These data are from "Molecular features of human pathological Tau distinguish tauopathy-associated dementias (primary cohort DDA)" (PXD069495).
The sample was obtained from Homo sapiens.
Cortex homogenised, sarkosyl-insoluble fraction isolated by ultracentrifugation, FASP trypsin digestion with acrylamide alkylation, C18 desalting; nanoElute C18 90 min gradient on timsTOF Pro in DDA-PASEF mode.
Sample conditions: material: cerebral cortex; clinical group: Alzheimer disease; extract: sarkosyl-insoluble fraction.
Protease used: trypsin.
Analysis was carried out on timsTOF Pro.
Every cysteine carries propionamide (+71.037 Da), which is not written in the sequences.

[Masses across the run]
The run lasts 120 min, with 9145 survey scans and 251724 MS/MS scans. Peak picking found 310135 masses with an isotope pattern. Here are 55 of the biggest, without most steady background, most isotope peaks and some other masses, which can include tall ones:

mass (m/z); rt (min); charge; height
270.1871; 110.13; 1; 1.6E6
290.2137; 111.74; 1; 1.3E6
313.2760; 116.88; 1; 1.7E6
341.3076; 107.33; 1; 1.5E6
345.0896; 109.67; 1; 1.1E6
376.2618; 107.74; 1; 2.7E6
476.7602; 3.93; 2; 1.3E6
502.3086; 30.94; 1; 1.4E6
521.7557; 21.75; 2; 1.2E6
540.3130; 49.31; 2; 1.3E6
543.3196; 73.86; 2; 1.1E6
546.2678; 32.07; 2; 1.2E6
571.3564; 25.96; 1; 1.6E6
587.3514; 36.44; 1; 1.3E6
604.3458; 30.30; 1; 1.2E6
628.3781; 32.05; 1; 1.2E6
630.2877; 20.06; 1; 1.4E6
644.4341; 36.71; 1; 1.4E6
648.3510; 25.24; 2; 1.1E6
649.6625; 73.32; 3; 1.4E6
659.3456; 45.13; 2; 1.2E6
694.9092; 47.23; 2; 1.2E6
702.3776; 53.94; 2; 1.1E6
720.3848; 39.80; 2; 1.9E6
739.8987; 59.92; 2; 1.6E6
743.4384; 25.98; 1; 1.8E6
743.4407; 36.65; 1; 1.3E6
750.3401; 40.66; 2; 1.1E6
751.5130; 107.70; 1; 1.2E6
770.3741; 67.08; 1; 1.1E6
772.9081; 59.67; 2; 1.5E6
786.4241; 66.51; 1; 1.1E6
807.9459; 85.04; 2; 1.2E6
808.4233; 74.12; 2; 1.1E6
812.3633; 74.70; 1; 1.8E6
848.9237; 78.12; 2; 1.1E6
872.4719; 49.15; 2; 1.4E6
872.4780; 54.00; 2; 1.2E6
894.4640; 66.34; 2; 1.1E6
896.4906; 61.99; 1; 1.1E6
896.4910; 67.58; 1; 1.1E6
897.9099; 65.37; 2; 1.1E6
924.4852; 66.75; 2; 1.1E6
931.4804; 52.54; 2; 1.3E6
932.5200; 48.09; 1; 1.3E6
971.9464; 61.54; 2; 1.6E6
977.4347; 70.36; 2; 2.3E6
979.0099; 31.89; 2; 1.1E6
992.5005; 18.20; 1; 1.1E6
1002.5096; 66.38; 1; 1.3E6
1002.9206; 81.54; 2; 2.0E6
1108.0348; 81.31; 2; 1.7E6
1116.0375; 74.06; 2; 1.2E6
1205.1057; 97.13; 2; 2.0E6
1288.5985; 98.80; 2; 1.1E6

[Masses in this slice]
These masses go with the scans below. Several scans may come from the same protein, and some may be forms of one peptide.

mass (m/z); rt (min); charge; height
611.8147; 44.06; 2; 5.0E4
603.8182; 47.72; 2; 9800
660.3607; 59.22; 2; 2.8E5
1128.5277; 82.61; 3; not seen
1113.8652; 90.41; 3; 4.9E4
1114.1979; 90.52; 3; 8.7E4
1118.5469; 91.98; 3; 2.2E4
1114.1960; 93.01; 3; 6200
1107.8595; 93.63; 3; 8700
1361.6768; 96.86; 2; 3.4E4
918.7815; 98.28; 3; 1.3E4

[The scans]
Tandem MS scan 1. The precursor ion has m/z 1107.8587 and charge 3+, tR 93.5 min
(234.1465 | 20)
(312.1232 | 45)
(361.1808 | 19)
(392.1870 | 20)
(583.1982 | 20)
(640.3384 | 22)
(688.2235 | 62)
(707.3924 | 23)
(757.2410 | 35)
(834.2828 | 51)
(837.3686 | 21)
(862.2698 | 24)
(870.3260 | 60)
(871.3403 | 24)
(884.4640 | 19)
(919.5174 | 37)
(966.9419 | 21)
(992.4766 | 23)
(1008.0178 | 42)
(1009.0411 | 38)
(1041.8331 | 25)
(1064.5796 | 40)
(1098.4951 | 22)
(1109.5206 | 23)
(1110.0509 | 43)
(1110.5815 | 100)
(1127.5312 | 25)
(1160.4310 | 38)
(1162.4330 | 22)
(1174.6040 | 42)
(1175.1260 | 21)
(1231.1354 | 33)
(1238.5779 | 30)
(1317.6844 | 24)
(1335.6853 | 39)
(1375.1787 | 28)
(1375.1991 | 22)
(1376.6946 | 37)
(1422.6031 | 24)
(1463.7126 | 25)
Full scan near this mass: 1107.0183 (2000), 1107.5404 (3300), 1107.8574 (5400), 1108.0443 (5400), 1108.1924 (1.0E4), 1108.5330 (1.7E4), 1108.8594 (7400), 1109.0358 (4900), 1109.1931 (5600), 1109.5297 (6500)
Ranked matches:
- [Glu->pyro-Glu]-EAESCDCLQGFQLTHSLGGGTGSGMGTLLISK [very weak, 20%]
- [Glu->pyro-Glu]-EAESCDCLQGFQLTHSLGGGTGSGMGTLLLSK [very weak, 20%]
- another sequence or form [weak, 60%]
Mass alone cannot separate the I and L versions.
Source protein: Tubulin beta-4A chain (TUBB4A, P04350) (or a close relative), if the peptide is right
Assignments, taking the likeliest candidate: 234.1465 [y2], 919.5174 [y9], 1335.6853 [y15], 1008.0178 [y21²⁺], 1317.6844 [y26²⁺], 1375.1787 [y27²⁺], 312.1232 [b3], 688.2235 [b6], 862.2698 [b7], 1160.4310 [b10], 1422.6031 [b28-H2O²⁺]

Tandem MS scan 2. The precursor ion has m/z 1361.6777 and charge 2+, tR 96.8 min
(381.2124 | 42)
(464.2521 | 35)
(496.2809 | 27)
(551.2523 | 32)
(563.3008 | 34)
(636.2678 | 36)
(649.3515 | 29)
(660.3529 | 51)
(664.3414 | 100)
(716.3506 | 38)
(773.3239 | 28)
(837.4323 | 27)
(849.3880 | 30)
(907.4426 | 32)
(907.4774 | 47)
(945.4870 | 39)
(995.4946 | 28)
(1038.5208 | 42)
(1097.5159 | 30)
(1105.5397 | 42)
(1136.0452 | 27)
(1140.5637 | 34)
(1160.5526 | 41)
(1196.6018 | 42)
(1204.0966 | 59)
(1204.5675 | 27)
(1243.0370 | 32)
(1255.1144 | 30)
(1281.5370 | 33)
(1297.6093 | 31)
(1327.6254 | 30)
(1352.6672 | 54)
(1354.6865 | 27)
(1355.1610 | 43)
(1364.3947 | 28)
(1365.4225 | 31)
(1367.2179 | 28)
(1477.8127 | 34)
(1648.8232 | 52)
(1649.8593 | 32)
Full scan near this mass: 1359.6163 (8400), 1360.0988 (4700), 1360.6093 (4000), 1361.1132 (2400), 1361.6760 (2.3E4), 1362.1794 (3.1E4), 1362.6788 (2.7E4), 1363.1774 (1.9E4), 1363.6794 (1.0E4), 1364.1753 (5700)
Ranked matches:
- LTTPTYGDLNHLVSATMSGVTTCLR [strong, 90%]
Source protein: Tubulin beta-4A chain (TUBB4A, P04350) (or a close relative)
Assignments: 563.3008 [y4], 664.3414 [y5], 907.4774 [y8], 1038.5208 [y9], 1297.6093 [y12], 1204.0966 [y22²⁺], 849.3880 [b8], 496.2809 [b5-H2O], 716.3506 [b7-H2O], 1352.6672 [prec-H2O²⁺]

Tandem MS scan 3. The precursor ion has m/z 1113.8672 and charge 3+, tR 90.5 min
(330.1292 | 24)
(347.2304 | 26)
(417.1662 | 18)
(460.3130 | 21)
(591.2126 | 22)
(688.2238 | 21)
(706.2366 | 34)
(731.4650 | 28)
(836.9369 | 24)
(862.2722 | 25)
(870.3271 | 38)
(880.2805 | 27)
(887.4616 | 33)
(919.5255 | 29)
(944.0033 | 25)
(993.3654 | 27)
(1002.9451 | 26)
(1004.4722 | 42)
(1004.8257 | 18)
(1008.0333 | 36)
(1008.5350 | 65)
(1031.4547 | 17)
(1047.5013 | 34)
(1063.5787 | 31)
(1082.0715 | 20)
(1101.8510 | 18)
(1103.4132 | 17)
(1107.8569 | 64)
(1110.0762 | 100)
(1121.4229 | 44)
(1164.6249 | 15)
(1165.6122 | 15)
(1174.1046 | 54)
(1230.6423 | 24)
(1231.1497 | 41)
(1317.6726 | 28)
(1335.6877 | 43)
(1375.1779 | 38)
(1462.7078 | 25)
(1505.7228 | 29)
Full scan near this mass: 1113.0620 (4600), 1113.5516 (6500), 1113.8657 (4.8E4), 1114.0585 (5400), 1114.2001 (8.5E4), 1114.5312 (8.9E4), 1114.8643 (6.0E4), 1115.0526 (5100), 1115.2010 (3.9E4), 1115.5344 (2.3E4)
Ranked matches:
- EAESCDCLQGFQLTHSLGGGTGSGMGTLLISK [weak, 50%]
- EAESCDCLQGFQLTHSLGGGTGSGMGTLLLSK [weak, 50%]
Mass alone cannot separate the I and L versions.
Source protein: Tubulin beta-4A chain (TUBB4A, P04350) (or a close relative)
Assignments, taking the likeliest candidate: 347.2304 [y3], 460.3130 [y4], 731.4650 [y7], 919.5255 [y9], 1063.5787 [y11], 1164.6249 [y12], 1335.6877 [y15], 836.9369 [y18²⁺], 887.4616 [y19²⁺], 944.0033 [y20²⁺], 1008.0333 [y21²⁺], 1110.0762 [y23²⁺], 1174.1046 [y24²⁺], 1230.6423 [y25²⁺], 1317.6726 [y26²⁺], 1375.1779 [y27²⁺], 1505.7228 [y29²⁺], 330.1292 [b3], 591.2126 [b5], 706.2366 [b6], 880.2805 [b7], 993.3654 [b8], 1121.4229 [b9], 1002.9451 [b17²⁺], 1031.4547 [b18²⁺], 688.2238 [b6-H2O], 862.2722 [b7-H2O], 1103.4132 [b9-H2O], 1107.8569 [prec-H2O³⁺], 1008.5350 [y21²⁺+i], 1231.1497 [y25²⁺+i]

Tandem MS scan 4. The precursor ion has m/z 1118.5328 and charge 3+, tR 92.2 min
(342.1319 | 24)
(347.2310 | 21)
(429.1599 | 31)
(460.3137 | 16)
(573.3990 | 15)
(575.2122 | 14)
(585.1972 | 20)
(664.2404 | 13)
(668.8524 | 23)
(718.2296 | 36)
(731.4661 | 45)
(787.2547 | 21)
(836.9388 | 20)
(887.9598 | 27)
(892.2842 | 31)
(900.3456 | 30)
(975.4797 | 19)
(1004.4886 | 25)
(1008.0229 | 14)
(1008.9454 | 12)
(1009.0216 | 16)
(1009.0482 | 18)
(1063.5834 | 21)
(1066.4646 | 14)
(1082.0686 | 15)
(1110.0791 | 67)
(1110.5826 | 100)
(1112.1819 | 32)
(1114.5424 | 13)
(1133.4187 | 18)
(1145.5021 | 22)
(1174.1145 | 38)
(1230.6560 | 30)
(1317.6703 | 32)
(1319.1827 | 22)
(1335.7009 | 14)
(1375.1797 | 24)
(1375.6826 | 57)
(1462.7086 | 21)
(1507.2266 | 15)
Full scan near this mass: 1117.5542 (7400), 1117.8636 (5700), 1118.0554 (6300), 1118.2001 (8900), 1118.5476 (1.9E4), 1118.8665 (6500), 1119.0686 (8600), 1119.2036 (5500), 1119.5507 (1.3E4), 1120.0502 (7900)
Ranked matches:
- E[Methyl]AESCDCLQGFQLTHSLGGGTGSGMGTLLISK [very weak, 10%]
- E[Methyl]AESCDCLQGFQLTHSLGGGTGSGMGTLLLSK [very weak, 10%]
- EAE[Methyl]SCDCLQGFQLTHSLGGGTGSGMGTLLISK [very weak, 10%]
- EAESCD[Methyl]CLQGFQLTHSLGGGTGSGMGTLLISK [very weak, 5%]
- another sequence or form [moderate, 65%]
Source protein: Tubulin beta-4A chain (TUBB4A, P04350) (or a close relative), if the peptide is right
Assignments, taking the likeliest candidate: 347.2310 [y3], 460.3137 [y4], 573.3990 [y5], 731.4661 [y7], 1063.5834 [y11], 1335.7009 [y15], 836.9388 [y18²⁺], 1008.0229 [y21²⁺], 1110.0791 [y23²⁺], 1174.1145 [y24²⁺], 1230.6560 [y25²⁺], 1317.6703 [y26²⁺], 1375.1797 [y27²⁺], 1110.5826 [y23²⁺+i], 1375.6826 [y27²⁺+i]

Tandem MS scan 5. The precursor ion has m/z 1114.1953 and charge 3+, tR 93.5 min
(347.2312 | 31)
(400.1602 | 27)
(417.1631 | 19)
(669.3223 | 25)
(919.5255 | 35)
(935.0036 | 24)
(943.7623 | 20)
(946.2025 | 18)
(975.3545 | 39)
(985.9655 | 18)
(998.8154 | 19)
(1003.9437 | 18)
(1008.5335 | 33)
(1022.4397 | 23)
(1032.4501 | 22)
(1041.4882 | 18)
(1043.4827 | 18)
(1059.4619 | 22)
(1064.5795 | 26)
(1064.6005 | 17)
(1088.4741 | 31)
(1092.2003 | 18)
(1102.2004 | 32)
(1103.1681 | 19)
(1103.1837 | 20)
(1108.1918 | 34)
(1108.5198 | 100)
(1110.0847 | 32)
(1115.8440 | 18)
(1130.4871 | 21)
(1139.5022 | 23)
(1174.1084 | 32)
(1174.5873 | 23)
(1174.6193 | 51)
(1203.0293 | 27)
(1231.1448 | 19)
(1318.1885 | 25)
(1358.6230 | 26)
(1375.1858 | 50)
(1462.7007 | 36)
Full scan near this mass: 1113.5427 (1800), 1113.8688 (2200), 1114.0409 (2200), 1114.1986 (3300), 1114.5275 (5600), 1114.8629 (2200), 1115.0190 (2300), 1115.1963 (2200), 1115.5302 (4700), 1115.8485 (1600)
Ranked matches:
- EAESCDCLQGFQLTHSLGGGTGSGMGTLLISK isolated at M+1 [very weak, 30%]
- EAESCDCLQ[Deamidated]GFQLTHSLGGGTGSGMGTLLISK [very weak, 20%]
- another sequence or form [weak, 50%]
Source protein: Tubulin beta-4A chain (TUBB4A, P04350) (or a close relative), if the peptide is right
Assignments, taking the likeliest candidate: 347.2312 [y3], 919.5255 [y9], 1110.0847 [y23²⁺], 1174.1084 [y24²⁺], 1375.1858 [y27²⁺], 417.1631 [b4], 1088.4741 [b20²⁺], 935.0036 [y20-H2O²⁺], 975.3545 [b8-H2O], 1022.4397 [b18-H2O²⁺], 1130.4871 [b21-NH3²⁺], 1108.1918 [prec-NH3³⁺], 1108.5198 [prec-NH3³⁺+i], 1174.6193 [y24²⁺+i]

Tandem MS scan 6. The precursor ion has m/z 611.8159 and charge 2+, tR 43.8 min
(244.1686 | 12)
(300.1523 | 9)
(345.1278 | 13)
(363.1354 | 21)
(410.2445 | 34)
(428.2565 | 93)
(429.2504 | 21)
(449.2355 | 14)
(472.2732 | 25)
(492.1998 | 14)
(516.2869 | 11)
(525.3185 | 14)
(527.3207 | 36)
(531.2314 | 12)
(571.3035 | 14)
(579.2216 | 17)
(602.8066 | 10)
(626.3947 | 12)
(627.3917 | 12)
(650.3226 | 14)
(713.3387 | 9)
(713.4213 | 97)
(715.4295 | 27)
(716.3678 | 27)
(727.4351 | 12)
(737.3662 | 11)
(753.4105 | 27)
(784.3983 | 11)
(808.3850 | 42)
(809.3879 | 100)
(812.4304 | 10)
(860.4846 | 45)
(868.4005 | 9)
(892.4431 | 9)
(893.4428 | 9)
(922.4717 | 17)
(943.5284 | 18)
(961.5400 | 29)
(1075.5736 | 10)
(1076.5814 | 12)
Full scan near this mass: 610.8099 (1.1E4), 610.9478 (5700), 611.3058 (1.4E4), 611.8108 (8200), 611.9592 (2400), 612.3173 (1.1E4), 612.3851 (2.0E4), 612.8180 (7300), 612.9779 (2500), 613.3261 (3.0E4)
Ranked matches:
- M[Oxidation]NTFSVVPSPK [very strong, 99%]
Source protein: Tubulin beta-4A chain (TUBB4A, P04350) (or a close relative)
Assignments: 244.1686 [y2], 428.2565 [y4], 527.3207 [y5], 626.3947 [y6], 713.4213 [y7], 860.4846 [y8], 961.5400 [y9], 1075.5736 [y10], 363.1354 [b3], 410.2445 [y4-H2O], 943.5284 [y9-H2O], 472.2732 [y9-H2O²⁺], 345.1278 [b3-H2O], 492.1998 [b4-H2O], 579.2216 [b5-H2O], 602.8066 [prec-H2O²⁺], 1076.5814 [y10+i]

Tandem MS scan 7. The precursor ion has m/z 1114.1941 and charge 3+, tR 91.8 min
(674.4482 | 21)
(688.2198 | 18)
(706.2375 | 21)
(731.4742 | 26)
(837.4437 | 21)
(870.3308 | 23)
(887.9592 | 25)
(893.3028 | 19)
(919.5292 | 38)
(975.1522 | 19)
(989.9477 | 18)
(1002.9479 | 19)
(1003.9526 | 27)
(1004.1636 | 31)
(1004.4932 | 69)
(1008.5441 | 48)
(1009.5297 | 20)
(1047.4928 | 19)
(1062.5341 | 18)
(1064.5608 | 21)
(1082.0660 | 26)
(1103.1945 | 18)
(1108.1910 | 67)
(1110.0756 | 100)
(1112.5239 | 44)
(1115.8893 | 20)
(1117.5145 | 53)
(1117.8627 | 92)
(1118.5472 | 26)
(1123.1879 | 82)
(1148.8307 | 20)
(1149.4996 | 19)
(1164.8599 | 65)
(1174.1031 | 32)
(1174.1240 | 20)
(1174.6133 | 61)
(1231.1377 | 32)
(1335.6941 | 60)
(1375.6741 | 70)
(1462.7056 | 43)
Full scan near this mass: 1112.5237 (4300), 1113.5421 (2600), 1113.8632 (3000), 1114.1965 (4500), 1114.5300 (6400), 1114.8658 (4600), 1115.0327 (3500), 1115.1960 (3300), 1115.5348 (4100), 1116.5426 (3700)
Ranked matches:
- EAESCDCLQ[Deamidated]GFQLTHSLGGGTGSGMGTLLISK [very weak, 25%]
- EAESCDCLQGFQ[Deamidated]LTHSLGGGTGSGMGTLLISK [very weak, 15%]
- EAESCDCLQGFQ[Deamidated]LTHSLGGGTGSGMGTLLLSK [very weak, 15%]
- another sequence or form [weak, 45%]
Source protein: Tubulin beta-4A chain (TUBB4A, P04350) (or a close relative), if the peptide is right
Assignments, taking the likeliest candidate: 674.4482 [y6], 731.4742 [y7], 919.5292 [y9], 1335.6941 [y15], 1110.0756 [y23²⁺], 1174.6133 [y24²⁺], 1231.1377 [y25²⁺], 1375.6741 [y27²⁺], 1462.7056 [y28²⁺], 1047.4928 [y30³⁺], 706.2375 [b6], 688.2198 [b6-H2O], 1108.1910 [prec-H2O³⁺]

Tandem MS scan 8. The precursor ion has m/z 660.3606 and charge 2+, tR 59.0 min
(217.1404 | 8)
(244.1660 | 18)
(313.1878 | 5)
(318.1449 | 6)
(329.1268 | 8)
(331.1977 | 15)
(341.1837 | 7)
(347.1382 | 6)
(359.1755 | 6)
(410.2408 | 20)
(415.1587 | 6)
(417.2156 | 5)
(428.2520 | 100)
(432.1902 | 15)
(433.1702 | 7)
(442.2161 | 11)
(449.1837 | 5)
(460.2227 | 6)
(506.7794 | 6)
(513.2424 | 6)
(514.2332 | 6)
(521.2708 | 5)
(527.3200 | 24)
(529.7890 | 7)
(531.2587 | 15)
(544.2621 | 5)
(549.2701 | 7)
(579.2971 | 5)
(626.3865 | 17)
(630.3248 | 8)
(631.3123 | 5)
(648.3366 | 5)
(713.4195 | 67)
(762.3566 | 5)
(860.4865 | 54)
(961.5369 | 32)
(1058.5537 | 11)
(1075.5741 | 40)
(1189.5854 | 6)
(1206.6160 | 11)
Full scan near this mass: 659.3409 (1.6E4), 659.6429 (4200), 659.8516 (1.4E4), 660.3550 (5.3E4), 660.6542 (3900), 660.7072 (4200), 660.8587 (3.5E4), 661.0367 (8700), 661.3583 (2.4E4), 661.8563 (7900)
Against scan 6, this peptide measures about 97.09 Da heavier. Shared peaks include that scan's y2, y4, y5, y6, y7, y8, y9 and y10. Moved by the same mass: that scan's b3 to 460.2227 (b4 here).
Ranked matches:
- IMNTFSVVPSPK [very strong, 99%]
Source protein: Tubulin beta-4A chain (TUBB4A, P04350) (or a close relative)
Assignments: 244.1660 [y2], 331.1977 [y3], 428.2520 [y4], 527.3200 [y5], 626.3865 [y6], 713.4195 [y7], 860.4865 [y8], 961.5369 [y9], 1075.5741 [y10], 1206.6160 [y11], 359.1755 [b3], 460.2227 [b4], 313.1878 [y3-H2O], 410.2408 [y4-H2O], 1189.5854 [y11-NH3], 442.2161 [b4-H2O], 217.1404 [a2], 329.1268 [internal MNT-H2O], 347.1382 [internal MNT]

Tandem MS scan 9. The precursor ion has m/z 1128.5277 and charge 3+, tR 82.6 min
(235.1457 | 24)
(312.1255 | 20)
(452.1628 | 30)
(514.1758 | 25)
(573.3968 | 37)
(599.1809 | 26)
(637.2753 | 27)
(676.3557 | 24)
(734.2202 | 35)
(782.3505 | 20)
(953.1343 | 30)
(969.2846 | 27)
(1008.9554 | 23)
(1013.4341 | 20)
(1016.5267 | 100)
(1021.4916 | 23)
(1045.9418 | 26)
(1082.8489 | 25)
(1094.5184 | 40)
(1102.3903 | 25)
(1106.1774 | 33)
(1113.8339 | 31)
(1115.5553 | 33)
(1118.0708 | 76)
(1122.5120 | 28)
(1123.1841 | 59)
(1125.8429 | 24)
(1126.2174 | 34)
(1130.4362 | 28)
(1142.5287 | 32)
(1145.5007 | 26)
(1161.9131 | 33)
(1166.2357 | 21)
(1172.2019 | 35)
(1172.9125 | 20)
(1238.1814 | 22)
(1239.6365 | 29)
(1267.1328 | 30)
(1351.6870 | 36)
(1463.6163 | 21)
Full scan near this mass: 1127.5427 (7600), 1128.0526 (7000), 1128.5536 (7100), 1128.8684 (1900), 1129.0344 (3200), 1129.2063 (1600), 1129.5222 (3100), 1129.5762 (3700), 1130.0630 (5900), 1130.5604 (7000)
Ranked matches:
- [Formyl]-EAESCDCLQGFQLTHSLGGGTGSGM[Oxidation]GTLLISK [very weak, 15%]
- EAES[Formyl]CDCLQGFQLTHSLGGGTGSGM[Oxidation]GTLLISK [very weak, 10%]
- EAES[Formyl]CDCLQGFQLTHSLGGGTGSGM[Oxidation]GTLLLSK [very weak, 10%]
- another sequence or form [moderate, 65%]
Source protein: Tubulin beta-4A chain (TUBB4A, P04350) (or a close relative), if the peptide is right
Assignments, taking the likeliest candidate: 573.3968 [y5], 1351.6870 [y15], 676.3557 [y15²⁺], 1118.0708 [y23²⁺], 734.2202 [b6], 1122.5120 [prec-H2O³⁺]

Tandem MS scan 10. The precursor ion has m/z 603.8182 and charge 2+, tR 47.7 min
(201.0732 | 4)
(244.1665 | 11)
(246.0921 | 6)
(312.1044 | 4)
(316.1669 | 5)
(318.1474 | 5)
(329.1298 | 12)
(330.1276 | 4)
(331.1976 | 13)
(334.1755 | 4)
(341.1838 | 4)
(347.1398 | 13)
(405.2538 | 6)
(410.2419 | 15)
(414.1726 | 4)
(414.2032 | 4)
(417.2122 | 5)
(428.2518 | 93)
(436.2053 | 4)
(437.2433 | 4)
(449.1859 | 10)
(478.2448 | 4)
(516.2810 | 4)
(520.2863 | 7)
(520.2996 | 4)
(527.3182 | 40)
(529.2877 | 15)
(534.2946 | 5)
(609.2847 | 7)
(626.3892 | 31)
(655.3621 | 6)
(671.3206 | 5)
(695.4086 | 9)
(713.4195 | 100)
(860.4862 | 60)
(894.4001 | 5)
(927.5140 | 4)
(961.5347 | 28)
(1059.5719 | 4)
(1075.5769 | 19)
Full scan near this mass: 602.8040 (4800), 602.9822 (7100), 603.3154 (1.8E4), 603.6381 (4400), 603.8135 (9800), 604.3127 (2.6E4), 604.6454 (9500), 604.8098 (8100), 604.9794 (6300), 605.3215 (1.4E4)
Against scan 6, the neutral mass is about 16.00 Da lighter. Recurring here: that scan's y2, y4, y5, y6, y7, y8, y9 and y10. Moved by the same mass: scan 6's b3 to 347.1398.
Ranked matches:
- MNTFSVVPSPK [very strong, 99%]
Source protein: Tubulin beta-4A chain (TUBB4A, P04350) (or a close relative)
Assignments: 244.1665 [y2], 331.1976 [y3], 428.2518 [y4], 527.3182 [y5], 626.3892 [y6], 713.4195 [y7], 860.4862 [y8], 961.5347 [y9], 1075.5769 [y10], 246.0921 [b2], 347.1398 [b3], 410.2419 [y4-H2O], 695.4086 [y7-H2O], 529.2877 [y10-H2O²⁺], 329.1298 [b3-H2O], 316.1669 [internal FSV-H2O], 334.1755 [internal FSV]

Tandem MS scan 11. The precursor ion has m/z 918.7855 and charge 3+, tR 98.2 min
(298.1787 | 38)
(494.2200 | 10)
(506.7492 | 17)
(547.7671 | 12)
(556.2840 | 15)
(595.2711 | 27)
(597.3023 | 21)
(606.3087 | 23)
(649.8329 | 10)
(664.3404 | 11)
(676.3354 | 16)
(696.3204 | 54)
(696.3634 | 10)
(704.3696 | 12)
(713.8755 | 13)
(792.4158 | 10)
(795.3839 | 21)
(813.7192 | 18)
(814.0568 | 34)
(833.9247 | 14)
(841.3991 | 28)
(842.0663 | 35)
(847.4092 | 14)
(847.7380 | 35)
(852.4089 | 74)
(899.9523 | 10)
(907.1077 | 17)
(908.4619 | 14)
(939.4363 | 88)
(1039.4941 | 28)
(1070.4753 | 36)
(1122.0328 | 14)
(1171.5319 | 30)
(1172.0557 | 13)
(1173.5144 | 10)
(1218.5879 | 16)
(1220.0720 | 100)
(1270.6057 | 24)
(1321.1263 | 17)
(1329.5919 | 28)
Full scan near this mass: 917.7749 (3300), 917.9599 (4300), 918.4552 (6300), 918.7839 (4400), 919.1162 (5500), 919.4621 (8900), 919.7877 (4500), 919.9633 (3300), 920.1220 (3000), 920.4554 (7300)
Ranked matches: unidentified

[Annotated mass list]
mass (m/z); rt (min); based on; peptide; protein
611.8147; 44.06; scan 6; M[Oxidation]NTFSVVPSPK; TUBB4A (or a close relative)
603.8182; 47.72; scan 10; MNTFSVVPSPK; TUBB4A (or a close relative)
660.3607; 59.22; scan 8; IMNTFSVVPSPK; TUBB4A (or a close relative)
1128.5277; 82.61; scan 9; [Formyl]-EAESCDCLQGFQLTHSLGGGTGSGM[Oxidation]GTLLISK (only a guess); TUBB4A (or a close relative), if the peptide is right
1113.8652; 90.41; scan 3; EAESCDCLQGFQLTHSLGGGTGSGMGTLLISK (I or L uncertain); TUBB4A (or a close relative)
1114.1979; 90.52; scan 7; EAESCDCLQ[Deamidated]GFQLTHSLGGGTGSGMGTLLISK (only a guess); TUBB4A (or a close relative), if the peptide is right
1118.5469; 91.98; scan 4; E[Methyl]AESCDCLQGFQLTHSLGGGTGSGMGTLLISK (only a guess); TUBB4A (or a close relative), if the peptide is right
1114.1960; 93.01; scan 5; EAESCDCLQGFQLTHSLGGGTGSGMGTLLISK isolated at M+1 (only a guess); TUBB4A (or a close relative), if the peptide is right
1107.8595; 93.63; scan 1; [Glu->pyro-Glu]-EAESCDCLQGFQLTHSLGGGTGSGMGTLLISK (only a guess); TUBB4A (or a close relative), if the peptide is right
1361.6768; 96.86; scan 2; LTTPTYGDLNHLVSATMSGVTTCLR; TUBB4A (or a close relative)
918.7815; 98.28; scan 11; unassigned; -

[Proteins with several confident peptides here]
- Scans 2, 3, 6, 8 and 10: 4 peptides of Tubulin beta-4A chain (TUBB4A, P04350). These scans cover residues 123-154, 163-174 and 217-241 of its 444 residues. Each could also come from a close relative. Scans 1, 4, 5, 7 and 9 may belong here too.